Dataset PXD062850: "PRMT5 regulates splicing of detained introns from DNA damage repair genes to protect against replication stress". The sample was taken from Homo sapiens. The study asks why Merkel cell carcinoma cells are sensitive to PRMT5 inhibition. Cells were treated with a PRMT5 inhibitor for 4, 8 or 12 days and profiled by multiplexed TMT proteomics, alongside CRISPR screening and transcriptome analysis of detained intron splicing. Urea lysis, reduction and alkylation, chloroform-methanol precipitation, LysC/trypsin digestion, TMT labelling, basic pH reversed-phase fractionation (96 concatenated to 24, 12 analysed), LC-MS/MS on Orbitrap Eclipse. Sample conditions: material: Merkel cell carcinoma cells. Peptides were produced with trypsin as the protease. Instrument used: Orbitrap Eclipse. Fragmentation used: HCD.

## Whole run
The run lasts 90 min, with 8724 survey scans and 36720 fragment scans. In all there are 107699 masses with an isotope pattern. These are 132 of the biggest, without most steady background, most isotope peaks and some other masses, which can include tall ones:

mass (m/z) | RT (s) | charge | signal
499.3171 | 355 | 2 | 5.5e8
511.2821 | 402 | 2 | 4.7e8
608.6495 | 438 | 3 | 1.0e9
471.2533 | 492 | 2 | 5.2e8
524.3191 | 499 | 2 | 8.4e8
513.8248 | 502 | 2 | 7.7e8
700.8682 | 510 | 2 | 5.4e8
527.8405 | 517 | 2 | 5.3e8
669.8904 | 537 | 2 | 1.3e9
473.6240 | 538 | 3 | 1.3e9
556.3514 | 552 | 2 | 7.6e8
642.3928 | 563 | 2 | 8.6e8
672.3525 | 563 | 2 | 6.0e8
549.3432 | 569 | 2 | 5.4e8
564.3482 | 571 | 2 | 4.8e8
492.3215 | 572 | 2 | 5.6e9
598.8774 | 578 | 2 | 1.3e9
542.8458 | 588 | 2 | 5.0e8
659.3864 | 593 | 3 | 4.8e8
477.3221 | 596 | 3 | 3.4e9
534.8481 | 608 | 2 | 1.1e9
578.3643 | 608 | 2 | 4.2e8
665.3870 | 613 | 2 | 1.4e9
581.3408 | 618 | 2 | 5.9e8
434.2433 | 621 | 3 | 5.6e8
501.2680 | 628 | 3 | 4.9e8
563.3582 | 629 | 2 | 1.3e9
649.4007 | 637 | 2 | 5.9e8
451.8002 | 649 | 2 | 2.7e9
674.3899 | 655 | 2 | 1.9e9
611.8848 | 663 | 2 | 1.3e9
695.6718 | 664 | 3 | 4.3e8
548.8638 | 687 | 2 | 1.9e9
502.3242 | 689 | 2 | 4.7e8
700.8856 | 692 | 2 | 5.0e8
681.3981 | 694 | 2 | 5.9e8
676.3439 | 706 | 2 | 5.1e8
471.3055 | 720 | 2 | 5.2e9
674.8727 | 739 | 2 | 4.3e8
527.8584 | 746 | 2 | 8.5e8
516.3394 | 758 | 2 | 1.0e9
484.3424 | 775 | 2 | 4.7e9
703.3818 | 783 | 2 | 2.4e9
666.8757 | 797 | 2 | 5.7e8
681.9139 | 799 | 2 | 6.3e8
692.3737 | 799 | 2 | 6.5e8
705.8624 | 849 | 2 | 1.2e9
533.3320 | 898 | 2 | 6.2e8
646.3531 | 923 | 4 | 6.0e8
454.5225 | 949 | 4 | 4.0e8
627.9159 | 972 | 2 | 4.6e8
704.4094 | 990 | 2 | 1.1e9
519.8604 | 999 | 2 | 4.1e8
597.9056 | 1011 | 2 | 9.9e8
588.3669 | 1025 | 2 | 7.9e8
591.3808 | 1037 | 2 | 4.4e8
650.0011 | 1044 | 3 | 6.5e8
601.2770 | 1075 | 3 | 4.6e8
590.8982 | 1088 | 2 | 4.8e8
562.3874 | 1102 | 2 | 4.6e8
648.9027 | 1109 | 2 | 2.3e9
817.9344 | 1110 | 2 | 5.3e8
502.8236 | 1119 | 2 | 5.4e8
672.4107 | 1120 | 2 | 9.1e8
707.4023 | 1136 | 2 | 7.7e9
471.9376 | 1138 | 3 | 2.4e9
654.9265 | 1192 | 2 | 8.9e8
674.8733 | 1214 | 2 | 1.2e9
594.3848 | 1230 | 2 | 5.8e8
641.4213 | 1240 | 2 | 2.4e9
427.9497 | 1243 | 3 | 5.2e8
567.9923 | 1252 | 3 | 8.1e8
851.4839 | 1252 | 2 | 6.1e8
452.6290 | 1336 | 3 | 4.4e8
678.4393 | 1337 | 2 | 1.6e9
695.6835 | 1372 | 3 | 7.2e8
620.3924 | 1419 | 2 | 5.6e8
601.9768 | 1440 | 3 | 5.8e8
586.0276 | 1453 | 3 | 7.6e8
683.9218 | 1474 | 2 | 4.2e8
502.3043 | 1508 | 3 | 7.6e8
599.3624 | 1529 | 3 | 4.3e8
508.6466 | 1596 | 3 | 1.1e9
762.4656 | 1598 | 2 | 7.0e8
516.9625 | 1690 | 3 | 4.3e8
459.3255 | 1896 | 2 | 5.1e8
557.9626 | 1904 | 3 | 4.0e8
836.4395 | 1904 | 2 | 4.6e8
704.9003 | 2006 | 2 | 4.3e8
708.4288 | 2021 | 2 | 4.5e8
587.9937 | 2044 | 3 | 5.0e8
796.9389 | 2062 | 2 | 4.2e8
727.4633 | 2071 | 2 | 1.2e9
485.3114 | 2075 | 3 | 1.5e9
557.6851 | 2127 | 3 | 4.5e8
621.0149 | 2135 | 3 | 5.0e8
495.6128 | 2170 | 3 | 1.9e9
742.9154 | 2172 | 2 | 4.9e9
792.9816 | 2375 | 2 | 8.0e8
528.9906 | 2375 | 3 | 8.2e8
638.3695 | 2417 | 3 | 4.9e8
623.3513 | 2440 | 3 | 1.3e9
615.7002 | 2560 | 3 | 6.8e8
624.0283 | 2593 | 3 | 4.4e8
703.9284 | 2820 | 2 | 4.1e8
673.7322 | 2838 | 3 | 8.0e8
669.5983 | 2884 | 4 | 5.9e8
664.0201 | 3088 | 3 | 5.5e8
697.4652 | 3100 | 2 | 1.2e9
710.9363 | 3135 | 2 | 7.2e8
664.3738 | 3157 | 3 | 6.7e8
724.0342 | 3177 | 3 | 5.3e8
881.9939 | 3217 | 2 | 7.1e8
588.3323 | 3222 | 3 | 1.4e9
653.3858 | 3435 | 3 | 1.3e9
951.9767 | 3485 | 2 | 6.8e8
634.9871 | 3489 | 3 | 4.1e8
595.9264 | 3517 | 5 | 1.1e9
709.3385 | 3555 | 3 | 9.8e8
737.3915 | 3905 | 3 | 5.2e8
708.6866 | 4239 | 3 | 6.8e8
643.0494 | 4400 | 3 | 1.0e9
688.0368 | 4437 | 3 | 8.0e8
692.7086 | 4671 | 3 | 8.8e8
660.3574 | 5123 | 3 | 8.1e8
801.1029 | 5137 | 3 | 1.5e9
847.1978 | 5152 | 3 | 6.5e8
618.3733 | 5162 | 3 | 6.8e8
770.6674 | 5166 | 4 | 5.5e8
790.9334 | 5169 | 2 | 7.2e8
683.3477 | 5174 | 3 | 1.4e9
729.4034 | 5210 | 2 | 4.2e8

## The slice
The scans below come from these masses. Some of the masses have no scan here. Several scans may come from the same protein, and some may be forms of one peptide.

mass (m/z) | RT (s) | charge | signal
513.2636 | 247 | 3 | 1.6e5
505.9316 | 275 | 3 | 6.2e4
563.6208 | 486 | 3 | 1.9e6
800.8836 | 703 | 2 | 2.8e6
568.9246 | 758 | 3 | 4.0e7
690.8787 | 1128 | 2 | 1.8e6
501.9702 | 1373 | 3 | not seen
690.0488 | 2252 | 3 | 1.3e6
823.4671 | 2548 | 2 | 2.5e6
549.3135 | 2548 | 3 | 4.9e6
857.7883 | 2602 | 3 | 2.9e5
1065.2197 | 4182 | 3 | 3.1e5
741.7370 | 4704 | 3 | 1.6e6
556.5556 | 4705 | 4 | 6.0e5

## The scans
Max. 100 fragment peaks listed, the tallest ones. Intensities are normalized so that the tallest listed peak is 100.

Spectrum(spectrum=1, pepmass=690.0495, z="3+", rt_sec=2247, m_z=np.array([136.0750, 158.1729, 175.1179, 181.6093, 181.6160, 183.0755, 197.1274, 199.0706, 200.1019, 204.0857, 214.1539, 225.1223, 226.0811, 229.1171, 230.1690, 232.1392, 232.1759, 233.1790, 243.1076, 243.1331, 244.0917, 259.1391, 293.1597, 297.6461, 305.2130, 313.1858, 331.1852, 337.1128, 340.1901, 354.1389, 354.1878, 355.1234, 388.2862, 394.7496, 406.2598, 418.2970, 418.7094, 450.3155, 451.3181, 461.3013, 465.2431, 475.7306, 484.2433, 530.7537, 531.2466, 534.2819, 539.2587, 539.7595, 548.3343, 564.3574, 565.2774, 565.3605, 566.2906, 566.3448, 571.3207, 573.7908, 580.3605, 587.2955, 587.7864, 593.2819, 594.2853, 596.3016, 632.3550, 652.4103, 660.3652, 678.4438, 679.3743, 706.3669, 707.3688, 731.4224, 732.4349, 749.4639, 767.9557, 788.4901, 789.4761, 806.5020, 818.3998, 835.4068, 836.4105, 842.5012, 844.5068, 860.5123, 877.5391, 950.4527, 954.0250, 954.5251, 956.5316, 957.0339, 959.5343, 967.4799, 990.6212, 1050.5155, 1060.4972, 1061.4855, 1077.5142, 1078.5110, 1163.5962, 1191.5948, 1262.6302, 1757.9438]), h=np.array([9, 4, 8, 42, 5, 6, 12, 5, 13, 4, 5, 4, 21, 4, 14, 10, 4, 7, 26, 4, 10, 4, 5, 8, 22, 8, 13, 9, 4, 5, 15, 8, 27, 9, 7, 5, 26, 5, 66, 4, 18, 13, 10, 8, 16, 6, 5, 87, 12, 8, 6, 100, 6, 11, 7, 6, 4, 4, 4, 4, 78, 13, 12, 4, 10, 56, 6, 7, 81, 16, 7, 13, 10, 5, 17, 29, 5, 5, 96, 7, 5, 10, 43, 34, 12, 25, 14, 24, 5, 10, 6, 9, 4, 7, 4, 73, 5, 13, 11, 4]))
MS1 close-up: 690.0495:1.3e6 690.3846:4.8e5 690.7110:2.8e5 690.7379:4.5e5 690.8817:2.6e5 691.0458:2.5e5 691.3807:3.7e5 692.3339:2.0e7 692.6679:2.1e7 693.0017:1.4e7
Explained peaks:
565.3605,y2
836.4105,b4
707.3688,b3
594.2853,b2
1078.5110,b6
451.3181,y1
678.4438,y3
877.5391,y5
950.4527,b5
806.5020,y4
243.1076,internal NQ
305.2130,cleaved tag
226.0811,internal EN-H2O
465.2431,b1
789.4761,y4-NH3
200.1019,internal AQ
1191.5948,b7
548.3343,y2-NH3
1262.6302,b8
244.0917,internal EN
860.5123,y5-NH3
1050.5155,a6
313.1858,internal QIA
1061.4855,b6-NH3
566.2906,a2
990.6212,y6
679.3743,a3
1163.5962,a7
818.3998,b4-H2O
788.4901,y4-H2O
243.1331,internal EL
225.1223,internal EL-H2O
1060.4972,b6-H2O
Proposed peptides:
- [TMTpro]-C[Carbamidomethyl]ELENQIAQLNK[TMTpro] [firm]
From: Centromere protein F (CENPF, P49454)

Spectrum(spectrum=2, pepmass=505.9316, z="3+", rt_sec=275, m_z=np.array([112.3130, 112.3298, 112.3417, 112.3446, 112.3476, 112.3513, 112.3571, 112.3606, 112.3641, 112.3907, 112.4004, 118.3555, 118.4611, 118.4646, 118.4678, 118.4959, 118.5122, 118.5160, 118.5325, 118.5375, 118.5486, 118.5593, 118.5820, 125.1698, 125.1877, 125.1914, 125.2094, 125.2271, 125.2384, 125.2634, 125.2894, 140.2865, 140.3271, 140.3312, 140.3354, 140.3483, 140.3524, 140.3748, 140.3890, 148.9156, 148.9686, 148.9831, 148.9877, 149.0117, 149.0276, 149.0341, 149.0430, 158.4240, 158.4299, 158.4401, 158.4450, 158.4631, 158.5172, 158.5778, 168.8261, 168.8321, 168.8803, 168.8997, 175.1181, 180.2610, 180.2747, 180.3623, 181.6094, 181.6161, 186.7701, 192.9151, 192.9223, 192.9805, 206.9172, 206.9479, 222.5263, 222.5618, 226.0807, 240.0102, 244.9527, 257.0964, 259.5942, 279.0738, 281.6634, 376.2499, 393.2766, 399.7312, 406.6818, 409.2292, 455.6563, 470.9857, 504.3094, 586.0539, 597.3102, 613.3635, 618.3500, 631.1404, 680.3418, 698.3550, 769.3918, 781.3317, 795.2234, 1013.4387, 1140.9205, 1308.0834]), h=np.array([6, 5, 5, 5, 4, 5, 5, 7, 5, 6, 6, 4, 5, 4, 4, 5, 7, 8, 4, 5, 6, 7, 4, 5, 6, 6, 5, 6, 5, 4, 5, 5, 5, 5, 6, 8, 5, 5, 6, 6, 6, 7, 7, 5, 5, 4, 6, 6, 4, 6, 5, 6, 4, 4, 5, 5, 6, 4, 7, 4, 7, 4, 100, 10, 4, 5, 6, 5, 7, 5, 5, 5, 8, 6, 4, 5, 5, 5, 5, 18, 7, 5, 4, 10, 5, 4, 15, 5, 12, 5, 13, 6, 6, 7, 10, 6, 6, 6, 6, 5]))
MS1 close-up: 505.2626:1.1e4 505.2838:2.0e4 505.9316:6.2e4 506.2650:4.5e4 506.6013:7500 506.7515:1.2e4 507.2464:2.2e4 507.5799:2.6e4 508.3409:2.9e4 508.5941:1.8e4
Explained peaks:
376.2499,b1
504.3094,b2
618.3500,b3
597.3102,y5
409.2292,y3
769.3918,y7
698.3550,y6
175.1181,y1
680.3418,y6-H2O
Proposed peptides:
- [TMTpro]-AQNEATSTPHR [good]
From: Origin recognition complex subunit 1 (ORC1, Q13415)

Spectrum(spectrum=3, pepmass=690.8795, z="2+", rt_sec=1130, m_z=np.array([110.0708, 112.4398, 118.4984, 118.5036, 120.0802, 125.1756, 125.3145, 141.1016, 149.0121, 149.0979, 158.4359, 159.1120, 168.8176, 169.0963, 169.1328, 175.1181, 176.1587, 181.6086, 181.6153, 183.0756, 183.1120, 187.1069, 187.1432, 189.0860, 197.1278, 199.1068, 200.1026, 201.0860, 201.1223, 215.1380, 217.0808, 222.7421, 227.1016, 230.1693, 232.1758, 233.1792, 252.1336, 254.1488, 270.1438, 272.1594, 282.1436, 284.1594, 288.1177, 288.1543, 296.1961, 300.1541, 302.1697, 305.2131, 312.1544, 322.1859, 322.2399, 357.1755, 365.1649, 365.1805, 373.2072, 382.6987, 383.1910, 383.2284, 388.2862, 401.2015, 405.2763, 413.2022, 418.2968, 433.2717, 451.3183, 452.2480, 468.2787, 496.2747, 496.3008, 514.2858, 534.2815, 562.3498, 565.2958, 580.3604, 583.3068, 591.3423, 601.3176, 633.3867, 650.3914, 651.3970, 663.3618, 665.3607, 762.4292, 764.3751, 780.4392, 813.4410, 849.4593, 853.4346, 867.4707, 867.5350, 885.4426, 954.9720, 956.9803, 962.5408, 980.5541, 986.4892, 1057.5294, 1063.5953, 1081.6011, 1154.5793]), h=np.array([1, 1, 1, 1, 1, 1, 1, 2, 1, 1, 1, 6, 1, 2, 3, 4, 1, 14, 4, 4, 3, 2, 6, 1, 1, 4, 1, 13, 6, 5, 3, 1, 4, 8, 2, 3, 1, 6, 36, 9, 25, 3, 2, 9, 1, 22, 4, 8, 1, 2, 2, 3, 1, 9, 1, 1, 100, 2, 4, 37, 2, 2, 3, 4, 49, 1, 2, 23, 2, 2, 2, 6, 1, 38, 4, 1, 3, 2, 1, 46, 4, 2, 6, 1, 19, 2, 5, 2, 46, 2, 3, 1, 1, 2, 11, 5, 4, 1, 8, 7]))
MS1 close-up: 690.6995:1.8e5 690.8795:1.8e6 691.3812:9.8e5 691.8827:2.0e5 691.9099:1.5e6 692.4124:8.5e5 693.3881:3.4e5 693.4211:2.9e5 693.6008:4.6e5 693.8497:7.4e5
Explained peaks:
383.1910,b4-H2O
451.3183,y1
651.3970,y3
867.4707,y5
580.3604,y2
401.2015,b4
270.1438,internal SVT-H2O
282.1436,b3-H2O
496.2747,b5-H2O
300.1541,b3
780.4392,y4
201.0860,b2
980.5541,y6
272.1594,a3
288.1543,internal SVT
305.2131,cleaved tag
1081.6011,y7
187.1432,internal TL-CO
159.1120,internal SV-CO
562.3498,y2-H2O
762.4292,y4-H2O
201.1223,internal VT
849.4593,y5-H2O
215.1380,internal TL
183.0756,b2-H2O
302.1697,internal TLS
583.3068,b6-H2O
284.1594,internal TLS-H2O
183.1120,internal VT-H2O
217.0808,internal SE
601.3176,b6
633.3867,y3-H2O
514.2858,b5
962.5408,y6-H2O
288.1177,internal SEA
169.0963,internal SV-H2O
187.1069,internal SV
189.0860,internal SE-CO
373.2072,a4
1063.5953,y7-H2O
197.1278,internal TL-H2O
Proposed peptides:
- [Acetyl]-ASVTLSEAEK[TMTpro] [firm]
From: Exosome complex component RRP42 (EXOSC7, Q15024)

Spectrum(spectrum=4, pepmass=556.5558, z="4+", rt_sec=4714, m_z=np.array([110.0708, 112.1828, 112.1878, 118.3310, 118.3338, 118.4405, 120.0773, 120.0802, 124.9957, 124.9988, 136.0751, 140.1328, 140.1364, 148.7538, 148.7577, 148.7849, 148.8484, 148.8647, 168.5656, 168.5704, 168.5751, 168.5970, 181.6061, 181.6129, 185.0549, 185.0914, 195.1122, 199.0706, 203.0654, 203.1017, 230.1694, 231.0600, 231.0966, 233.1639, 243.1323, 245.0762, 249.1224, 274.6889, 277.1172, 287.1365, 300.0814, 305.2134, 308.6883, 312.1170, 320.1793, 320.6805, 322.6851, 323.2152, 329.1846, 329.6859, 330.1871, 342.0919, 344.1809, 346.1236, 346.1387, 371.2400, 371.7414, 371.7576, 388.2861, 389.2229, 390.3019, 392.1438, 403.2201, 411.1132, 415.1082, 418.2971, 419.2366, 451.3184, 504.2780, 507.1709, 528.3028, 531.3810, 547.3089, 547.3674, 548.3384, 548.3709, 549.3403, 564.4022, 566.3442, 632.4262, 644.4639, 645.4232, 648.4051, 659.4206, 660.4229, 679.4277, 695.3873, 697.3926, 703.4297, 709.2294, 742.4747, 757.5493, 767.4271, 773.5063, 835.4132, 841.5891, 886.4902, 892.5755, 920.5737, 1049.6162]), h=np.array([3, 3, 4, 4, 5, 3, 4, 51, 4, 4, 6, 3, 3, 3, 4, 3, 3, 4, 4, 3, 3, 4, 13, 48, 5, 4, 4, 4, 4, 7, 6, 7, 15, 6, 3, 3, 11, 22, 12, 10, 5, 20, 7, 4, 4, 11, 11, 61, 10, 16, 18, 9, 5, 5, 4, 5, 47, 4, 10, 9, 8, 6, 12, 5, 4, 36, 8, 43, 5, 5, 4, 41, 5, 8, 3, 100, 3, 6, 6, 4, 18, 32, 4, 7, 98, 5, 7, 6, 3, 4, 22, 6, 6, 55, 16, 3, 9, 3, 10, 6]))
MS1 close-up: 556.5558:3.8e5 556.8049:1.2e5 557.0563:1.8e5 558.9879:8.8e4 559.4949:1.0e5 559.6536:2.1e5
Explained peaks:
548.3709,y2
660.4229,b3
323.2152,y3 2+
773.5063,b4
120.0802,Imm-F
371.7414,y4 2+
451.3184,y1
531.3810,b2
418.2971,b1
645.4232,y3
274.6889,y2 2+
742.4747,y4
305.2134,cleaved tag
277.1172,internal FE
249.1224,internal FE-CO
920.5737,b5
390.3019,a1
231.0600,internal DD
392.1438,internal FED
1049.6162,b6
185.0549,internal DS-H2O
507.1709,internal FEDD
632.4262,a3
203.0654,internal DS
195.1122,internal PP
892.5755,a5
243.1323,internal LE
245.0762,internal ED
Proposed peptides:
- [TMTpro]-LLELFEDDSDPPPK[TMTpro] [firm]
From: Origin recognition complex subunit 1 (ORC1, Q13415)

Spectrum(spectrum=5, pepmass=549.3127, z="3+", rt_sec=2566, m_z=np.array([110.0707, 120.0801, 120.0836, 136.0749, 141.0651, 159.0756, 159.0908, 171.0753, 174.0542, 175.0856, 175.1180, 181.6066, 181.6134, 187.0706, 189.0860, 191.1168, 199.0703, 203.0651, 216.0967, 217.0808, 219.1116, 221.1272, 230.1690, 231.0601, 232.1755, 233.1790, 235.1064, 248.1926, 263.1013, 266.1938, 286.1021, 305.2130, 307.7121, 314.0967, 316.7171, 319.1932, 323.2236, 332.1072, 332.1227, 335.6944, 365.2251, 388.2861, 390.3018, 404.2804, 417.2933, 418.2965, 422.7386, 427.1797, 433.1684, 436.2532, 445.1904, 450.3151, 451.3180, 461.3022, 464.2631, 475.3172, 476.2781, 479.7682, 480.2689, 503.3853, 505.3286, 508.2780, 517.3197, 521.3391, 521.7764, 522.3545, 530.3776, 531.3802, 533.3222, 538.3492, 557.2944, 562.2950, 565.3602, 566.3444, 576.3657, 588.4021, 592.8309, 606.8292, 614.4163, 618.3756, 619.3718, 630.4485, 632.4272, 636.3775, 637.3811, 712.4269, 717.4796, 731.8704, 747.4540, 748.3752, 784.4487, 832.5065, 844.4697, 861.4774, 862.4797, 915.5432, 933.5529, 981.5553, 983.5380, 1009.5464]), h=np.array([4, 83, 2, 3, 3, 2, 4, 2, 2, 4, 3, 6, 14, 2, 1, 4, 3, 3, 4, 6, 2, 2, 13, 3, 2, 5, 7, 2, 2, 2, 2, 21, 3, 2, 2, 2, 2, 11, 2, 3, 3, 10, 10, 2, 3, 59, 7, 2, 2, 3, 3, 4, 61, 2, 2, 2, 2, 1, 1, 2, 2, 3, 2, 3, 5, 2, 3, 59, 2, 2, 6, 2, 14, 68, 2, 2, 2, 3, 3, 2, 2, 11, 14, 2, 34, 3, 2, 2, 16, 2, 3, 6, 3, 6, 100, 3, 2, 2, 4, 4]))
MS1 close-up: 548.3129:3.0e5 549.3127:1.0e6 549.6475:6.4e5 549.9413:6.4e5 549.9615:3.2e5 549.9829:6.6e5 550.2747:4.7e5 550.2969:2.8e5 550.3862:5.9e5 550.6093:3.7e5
Explained peaks:
862.4797,b5
120.0801,Imm-F
566.3444,y2
451.3180,y1
531.3802,b2
418.2965,b1
637.3811,y3
305.2130,cleaved tag
747.4540,b4
632.4272,b3
332.1072,internal TDD
390.3018,a1
235.1064,internal DF-CO
217.0808,internal TD
191.1168,internal FA-CO
1009.5464,b6
231.0601,internal DD
445.1904,internal LTDD
614.4163,b3-H2O
784.4487,y4
203.0651,internal DD-CO
844.4697,b5-H2O
199.0703,internal TD-H2O
314.0967,internal TDD-H2O
619.3718,y3-H2O
159.0756,internal AD-CO
187.0706,internal AD
503.3853,a2
263.1013,internal DF
319.1932,y3 2+
219.1116,internal FA
981.5553,a6
189.0860,internal TD-CO
Proposed peptides:
- [TMTpro]-ILTDDFADK[TMTpro] [firm]
From: Histone-lysine N-methyltransferase SETDB1 (SETDB1, Q15047)

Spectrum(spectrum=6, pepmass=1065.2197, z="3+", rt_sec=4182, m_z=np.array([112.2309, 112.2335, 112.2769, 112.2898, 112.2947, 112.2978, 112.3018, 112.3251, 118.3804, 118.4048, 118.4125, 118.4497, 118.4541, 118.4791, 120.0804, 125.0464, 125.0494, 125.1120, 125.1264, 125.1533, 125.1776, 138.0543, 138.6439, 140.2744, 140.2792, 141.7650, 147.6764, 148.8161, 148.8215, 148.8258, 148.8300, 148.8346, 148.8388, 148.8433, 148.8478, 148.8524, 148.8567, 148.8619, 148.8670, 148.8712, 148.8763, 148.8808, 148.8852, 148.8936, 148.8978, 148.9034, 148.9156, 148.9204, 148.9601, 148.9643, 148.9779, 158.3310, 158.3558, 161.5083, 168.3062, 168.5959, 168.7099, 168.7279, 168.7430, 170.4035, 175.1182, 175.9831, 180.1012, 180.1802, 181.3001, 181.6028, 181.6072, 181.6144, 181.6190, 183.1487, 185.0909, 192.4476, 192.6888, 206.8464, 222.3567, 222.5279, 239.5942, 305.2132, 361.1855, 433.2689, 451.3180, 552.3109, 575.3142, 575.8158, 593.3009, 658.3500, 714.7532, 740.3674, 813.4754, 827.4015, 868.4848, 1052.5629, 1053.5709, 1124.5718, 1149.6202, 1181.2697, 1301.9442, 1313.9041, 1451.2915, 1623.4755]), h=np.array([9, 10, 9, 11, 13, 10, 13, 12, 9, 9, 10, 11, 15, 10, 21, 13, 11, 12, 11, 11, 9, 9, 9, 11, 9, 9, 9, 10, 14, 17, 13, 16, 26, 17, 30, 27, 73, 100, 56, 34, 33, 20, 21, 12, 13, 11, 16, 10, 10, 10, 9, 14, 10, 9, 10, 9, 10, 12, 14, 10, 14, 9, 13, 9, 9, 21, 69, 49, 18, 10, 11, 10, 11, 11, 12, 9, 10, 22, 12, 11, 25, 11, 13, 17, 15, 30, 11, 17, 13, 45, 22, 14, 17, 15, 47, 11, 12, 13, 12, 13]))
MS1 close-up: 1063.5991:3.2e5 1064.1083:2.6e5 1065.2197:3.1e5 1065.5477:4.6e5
Explained peaks:
1149.6202,y11
827.4015,b4
658.3500,y6
305.2132,cleaved tag
868.4848,y8
120.0804,Imm-F
575.8158,y11 2+ isotope
1053.5709,y10 isotope
740.3674,b3
593.3009,b2
1124.5718,b7
1052.5629,y10
175.1182,y1
575.3142,y11 2+
433.2689,b1
Proposed peptides:
- [TMTpro]-QC[Carbamidomethyl]FSPSLQSFVSSNGLPPSPIPSPTTR with an M+1 precursor [fair]
- [TMTpro]-QC[Carbamidomethyl]FSPSLQSFVSSN[Deamidated]GLPPSPIPSPTTR [speculative]
The 1 Da shift has two readings: isotope or deamidation.
From: PPP2R1A-PPP2R2A-interacting phosphatase regulator 1 (PABIR1, Q96E09)

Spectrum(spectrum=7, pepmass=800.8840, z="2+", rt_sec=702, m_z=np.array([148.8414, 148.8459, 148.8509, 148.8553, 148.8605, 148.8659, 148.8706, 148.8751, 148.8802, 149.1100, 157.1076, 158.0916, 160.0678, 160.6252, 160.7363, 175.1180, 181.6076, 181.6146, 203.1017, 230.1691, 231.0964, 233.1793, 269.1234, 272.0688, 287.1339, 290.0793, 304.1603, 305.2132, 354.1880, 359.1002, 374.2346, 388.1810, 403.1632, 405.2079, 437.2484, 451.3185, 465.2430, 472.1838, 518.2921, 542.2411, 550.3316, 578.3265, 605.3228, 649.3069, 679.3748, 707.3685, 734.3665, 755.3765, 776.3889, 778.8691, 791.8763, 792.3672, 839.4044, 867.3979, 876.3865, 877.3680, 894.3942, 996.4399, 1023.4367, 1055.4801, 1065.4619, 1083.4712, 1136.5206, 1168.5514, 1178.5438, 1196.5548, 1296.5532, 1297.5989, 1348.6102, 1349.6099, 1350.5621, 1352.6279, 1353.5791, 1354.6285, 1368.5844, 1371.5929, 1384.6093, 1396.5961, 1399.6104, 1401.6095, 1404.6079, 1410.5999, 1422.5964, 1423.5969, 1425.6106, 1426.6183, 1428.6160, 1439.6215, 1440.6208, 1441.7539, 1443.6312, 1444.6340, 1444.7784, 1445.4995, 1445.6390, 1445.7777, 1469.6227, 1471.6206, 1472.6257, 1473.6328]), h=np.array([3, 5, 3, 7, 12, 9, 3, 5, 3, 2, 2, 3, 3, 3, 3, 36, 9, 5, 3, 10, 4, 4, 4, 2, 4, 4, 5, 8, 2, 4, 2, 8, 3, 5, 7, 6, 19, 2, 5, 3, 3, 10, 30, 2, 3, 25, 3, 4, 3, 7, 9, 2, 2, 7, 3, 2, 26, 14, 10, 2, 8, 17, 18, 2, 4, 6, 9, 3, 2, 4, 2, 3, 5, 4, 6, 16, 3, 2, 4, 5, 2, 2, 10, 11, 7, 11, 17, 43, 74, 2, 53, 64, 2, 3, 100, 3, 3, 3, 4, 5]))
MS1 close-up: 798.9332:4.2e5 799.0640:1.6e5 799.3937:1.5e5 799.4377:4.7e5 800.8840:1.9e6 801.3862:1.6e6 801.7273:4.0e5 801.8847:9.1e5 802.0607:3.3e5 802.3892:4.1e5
Explained peaks:
175.1180,y1
605.3228,y5
894.3942,y7
707.3685,b3
465.2430,b1
1136.5206,y9
1083.4712,b6
996.4399,b5
578.3265,b2
1023.4367,y8
791.8763,p-H2O 2+
305.2132,cleaved tag
388.1810,y3-NH3
1065.4619,b6-H2O
437.2484,a1
867.3979,b4
1196.5548,b7
304.1603,y2
405.2079,y3
518.2921,y4
287.1339,y2-NH3
1178.5438,b7-H2O
158.0916,y1-NH3
550.3316,a2
679.3748,a3
403.1632,internal LEC[Carbamidomethyl]
1297.5989,b8
734.3665,y6
876.3865,y7-H2O
792.3672,p-NH3 2+
1055.4801,a6
157.1076,y1-H2O
877.3680,y7-NH3
839.4044,a4
Proposed peptides:
- [TMTpro]-C[Carbamidomethyl]LEC[Carbamidomethyl]ESLTER [firm]
From: Ubiquitin carboxyl-terminal hydrolase 1 (USP1, O94782)

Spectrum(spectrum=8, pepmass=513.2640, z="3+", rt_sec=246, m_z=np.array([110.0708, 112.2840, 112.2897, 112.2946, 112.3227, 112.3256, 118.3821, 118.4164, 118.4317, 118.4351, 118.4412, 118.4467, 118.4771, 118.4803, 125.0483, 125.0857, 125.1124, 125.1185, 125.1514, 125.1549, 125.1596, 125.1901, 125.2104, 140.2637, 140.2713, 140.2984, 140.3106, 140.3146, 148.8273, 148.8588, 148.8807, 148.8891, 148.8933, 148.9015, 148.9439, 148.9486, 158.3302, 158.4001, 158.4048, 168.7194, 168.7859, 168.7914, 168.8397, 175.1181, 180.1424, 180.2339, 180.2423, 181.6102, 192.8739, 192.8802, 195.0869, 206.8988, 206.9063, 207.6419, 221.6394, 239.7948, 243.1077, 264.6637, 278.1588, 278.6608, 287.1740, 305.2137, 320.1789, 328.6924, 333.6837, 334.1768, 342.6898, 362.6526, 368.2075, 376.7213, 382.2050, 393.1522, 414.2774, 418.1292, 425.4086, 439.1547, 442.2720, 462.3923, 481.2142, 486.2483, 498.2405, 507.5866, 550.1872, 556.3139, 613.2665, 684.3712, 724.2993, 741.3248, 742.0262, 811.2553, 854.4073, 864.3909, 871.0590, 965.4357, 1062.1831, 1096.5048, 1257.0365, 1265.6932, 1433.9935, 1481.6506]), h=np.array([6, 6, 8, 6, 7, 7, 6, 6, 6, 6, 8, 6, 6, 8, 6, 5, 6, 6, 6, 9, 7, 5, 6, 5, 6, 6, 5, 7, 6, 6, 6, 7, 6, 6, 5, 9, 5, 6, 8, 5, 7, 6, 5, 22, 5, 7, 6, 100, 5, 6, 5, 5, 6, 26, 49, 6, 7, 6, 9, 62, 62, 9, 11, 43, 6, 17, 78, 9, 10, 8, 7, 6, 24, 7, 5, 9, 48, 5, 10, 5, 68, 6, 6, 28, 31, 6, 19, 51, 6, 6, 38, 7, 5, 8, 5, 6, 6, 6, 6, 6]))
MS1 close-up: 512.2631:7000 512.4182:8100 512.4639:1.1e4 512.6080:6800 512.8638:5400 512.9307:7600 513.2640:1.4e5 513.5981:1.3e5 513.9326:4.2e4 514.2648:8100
Explained peaks:
342.6898,b3 2+
498.2405,y4
278.6608,b2 2+
741.3248,y6
221.6394,b1 2+
442.2720,b1
854.4073,y7
613.2665,y5
556.3139,b2
414.2774,a1
175.1181,y1
724.2993,y6-NH3
334.1768,b3-NH3 2+
481.2142,y4-NH3
305.2137,cleaved tag
439.1547,internal DGHE
362.6526,y6-NH3 2+
965.4357,y8-NH3
243.1077,internal NQ
333.6837,b3-H2O 2+
110.0708,Imm-H
684.3712,b3
1096.5048,y9
507.5866,p-NH3 3+
195.0869,internal GH
Proposed peptides:
- [TMTpro]-HNQLQDGHER [firm]
From: SWI/SNF-related matrix-associated actin-dependent regulator of chromatin subfamily D member 2 (SMARCD2, Q92925)

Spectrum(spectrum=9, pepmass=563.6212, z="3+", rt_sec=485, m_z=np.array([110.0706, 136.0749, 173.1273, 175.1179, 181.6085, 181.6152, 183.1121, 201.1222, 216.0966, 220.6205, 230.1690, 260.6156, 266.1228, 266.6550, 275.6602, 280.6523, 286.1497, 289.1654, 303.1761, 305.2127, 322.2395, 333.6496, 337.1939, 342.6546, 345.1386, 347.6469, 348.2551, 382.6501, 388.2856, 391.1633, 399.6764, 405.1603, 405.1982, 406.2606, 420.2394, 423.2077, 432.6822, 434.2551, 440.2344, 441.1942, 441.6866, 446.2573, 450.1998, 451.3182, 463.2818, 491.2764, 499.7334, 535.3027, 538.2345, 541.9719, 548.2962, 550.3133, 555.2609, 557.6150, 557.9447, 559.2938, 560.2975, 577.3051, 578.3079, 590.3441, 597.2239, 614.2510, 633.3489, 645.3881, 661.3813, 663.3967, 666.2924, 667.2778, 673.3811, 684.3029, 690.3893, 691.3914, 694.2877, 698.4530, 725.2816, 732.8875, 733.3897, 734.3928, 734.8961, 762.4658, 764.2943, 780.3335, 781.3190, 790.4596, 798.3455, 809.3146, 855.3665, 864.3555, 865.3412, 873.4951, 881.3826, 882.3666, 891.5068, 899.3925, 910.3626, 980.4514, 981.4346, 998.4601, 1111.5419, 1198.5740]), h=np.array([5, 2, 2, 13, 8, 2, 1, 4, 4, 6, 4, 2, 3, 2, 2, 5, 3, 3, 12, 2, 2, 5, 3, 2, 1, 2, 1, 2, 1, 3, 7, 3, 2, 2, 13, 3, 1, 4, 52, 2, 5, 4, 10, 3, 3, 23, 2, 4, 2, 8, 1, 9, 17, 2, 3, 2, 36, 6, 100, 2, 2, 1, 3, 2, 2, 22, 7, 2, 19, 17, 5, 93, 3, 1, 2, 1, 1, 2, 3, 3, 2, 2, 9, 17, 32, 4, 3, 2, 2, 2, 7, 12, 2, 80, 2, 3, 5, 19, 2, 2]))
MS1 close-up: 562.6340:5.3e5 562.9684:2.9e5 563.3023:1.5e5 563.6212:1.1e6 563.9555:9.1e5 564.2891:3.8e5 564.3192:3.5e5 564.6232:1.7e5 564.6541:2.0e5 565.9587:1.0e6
Explained peaks:
578.3079,b3
691.3914,b4
899.3925,y7
440.2344,y3
560.2975,b3-H2O
798.3455,y6
491.2764,b2
663.3967,a4
998.4601,y8
673.3811,b4-H2O
555.2609,y4
684.3029,y5
790.4596,b5
420.2394,b1
175.1179,y1
882.3666,y7-NH3
303.1761,y2
450.1998,y7 2+
550.3133,a3
781.3190,y6-NH3
881.3826,y7-H2O
666.2924,y5-H2O
399.6764,y6 2+
220.6205,y3 2+
981.4346,y8-NH3
441.6866,y7-NH3 2+
333.6496,y5-H2O 2+
110.0706,Imm-H
216.0966,internal TN
201.1222,internal SL
463.2818,a2
980.4514,y8-H2O
423.2077,y3-NH3
266.1228,internal HQ
391.1633,y6-NH3 2+
557.9447,p-NH3 3+
762.4658,a5
286.1497,y2-NH3
499.7334,y8 2+
780.3335,y6-H2O
891.5068,b6
305.2127,cleaved tag
441.1942,y7-H2O 2+
538.2345,y4-NH3
667.2778,y5-NH3
173.1273,internal SL-CO
1198.5740,y10
1111.5419,y9
342.6546,y5 2+
557.6150,p-H2O 3+
873.4951,b6-H2O
345.1386,internal TNE
183.1121,internal SL-H2O
Proposed peptides:
- [TMTpro]-DASLVTNEDHQR [firm]
From: Centromere protein F (CENPF, P49454)

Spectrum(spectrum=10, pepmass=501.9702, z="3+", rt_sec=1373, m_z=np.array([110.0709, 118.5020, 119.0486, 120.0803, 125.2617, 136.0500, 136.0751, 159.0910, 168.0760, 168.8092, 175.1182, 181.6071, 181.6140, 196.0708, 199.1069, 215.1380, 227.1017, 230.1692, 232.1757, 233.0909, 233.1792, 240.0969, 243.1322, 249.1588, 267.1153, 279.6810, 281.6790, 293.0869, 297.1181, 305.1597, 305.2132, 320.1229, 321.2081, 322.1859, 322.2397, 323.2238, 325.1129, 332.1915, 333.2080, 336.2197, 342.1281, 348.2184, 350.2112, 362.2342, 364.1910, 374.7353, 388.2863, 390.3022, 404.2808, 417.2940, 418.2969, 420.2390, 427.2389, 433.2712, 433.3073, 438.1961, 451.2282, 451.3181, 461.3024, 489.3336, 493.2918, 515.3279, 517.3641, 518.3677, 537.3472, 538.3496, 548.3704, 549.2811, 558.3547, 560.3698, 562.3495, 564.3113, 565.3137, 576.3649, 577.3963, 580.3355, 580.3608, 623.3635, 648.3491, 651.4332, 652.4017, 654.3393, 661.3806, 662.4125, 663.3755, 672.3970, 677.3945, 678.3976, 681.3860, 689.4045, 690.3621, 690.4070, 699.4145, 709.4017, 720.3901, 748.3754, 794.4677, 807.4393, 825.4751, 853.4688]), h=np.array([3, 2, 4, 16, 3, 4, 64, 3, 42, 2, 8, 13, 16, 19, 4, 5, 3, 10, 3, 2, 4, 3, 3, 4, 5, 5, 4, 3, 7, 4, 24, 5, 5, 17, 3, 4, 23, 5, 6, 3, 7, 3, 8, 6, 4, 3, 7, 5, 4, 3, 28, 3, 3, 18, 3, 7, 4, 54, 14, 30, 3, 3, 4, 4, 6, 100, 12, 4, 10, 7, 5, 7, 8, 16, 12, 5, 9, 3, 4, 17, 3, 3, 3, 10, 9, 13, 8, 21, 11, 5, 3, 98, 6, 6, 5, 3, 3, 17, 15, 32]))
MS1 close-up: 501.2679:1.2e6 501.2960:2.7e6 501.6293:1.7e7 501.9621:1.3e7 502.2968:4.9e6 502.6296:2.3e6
Explained peaks:
538.3496,y2
690.4070,b4
136.0751,Imm-Y
451.3181,y1
853.4688,b5
489.3336,b2
418.2969,b1
305.2132,cleaved tag
651.4332,y3
576.3649,b3
825.4751,a5
672.3970,b4-H2O
548.3704,a3
662.4125,a4
558.3547,b3-H2O
390.3022,a1
433.3073,y1-H2O
Proposed peptides:
- [TMTpro]-LASNYISK[TMTpro] [firm]
From: Acyl-coenzyme A thioesterase MBLAC2 (MBLAC2, Q68D91)

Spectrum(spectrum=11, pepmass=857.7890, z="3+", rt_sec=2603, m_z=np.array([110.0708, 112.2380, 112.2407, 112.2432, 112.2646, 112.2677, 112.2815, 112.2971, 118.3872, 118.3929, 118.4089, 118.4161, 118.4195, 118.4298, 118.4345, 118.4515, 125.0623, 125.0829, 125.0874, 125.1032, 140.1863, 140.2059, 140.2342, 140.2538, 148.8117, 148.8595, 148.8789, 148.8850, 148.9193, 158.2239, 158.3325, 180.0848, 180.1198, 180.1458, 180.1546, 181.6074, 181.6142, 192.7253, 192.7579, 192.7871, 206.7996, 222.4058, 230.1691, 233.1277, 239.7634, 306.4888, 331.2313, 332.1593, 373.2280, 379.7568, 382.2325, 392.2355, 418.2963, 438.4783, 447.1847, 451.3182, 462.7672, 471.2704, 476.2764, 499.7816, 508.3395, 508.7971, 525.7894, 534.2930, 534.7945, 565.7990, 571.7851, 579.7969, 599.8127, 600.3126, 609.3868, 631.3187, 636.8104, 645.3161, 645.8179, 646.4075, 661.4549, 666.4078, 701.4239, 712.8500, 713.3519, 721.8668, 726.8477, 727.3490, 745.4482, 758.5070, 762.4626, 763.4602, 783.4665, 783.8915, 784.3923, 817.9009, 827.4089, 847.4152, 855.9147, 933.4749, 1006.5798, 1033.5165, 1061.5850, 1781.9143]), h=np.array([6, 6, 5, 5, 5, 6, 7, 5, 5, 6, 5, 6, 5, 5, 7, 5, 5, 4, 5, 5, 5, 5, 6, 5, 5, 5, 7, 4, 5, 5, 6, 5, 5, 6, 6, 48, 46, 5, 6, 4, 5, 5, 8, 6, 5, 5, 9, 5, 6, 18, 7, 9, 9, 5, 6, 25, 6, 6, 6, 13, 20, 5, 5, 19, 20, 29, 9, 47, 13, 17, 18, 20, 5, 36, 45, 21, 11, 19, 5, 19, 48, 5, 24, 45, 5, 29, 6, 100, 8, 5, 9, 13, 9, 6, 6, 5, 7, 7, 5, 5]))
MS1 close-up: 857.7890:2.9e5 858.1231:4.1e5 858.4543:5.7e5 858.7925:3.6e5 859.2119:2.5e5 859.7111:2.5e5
Explained peaks:
763.4602,y5
579.7969,b8 2+
645.8179,b9 2+ isotope
645.3161,b9 2+
451.3182,y1
726.8477,b10 2+
646.4075,b3
508.3395,y2
666.4078,y4
609.3868,y3
817.9009,b12-H2O 2+
499.7816,b7 2+
418.2963,b1
392.2355,b4 2+
783.4665,b4
382.2325,y5 2+
1006.5798,y8
110.0708,Imm-H
471.2704,b6 2+
373.2280,y5-H2O 2+
745.4482,y5-H2O
Proposed peptides:
- [TMTpro]-LLDHTGGC[Carbamidomethyl]MYISGVPGTGK[TMTpro] [firm]
From: Origin recognition complex subunit 1 (ORC1, Q13415)

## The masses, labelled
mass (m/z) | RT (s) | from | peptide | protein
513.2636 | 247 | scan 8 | [TMTpro]-HNQLQDGHER | SMARCD2
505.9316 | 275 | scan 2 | [TMTpro]-AQNEATSTPHR | ORC1
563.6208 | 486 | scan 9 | [TMTpro]-DASLVTNEDHQR | CENPF
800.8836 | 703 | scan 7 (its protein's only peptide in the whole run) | [TMTpro]-C[Carbamidomethyl]LEC[Carbamidomethyl]ESLTER | USP1 (rests on one peptide)
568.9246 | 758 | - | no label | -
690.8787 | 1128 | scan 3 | [Acetyl]-ASVTLSEAEK[TMTpro] | EXOSC7
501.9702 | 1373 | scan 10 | [TMTpro]-LASNYISK[TMTpro] | MBLAC2
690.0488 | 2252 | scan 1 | [TMTpro]-C[Carbamidomethyl]ELENQIAQLNK[TMTpro] | CENPF
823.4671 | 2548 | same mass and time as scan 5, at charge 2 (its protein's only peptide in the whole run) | [TMTpro]-ILTDDFADK[TMTpro] | SETDB1 (rests on one peptide)
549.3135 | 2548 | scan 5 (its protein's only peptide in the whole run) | [TMTpro]-ILTDDFADK[TMTpro] | SETDB1 (rests on one peptide)
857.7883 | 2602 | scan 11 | [TMTpro]-LLDHTGGC[Carbamidomethyl]MYISGVPGTGK[TMTpro] | ORC1
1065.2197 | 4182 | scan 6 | [TMTpro]-QC[Carbamidomethyl]FSPSLQSFVSSNGLPPSPIPSPTTR with an M+1 precursor (uncertain) | PABIR1
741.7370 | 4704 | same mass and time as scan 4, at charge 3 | [TMTpro]-LLELFEDDSDPPPK[TMTpro] | ORC1
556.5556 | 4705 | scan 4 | [TMTpro]-LLELFEDDSDPPPK[TMTpro] | ORC1

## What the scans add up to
- Scans 1 and 9: 2 peptides of Centromere protein F (CENPF, P49454). These scans cover residues 771-782 and 2052-2063 of its 3114 residues.
- Scans 2, 4 and 11: 3 peptides of Origin recognition complex subunit 1 (ORC1, Q13415). These scans cover residues 68-81, 368-378 and 522-540 of its 861 residues.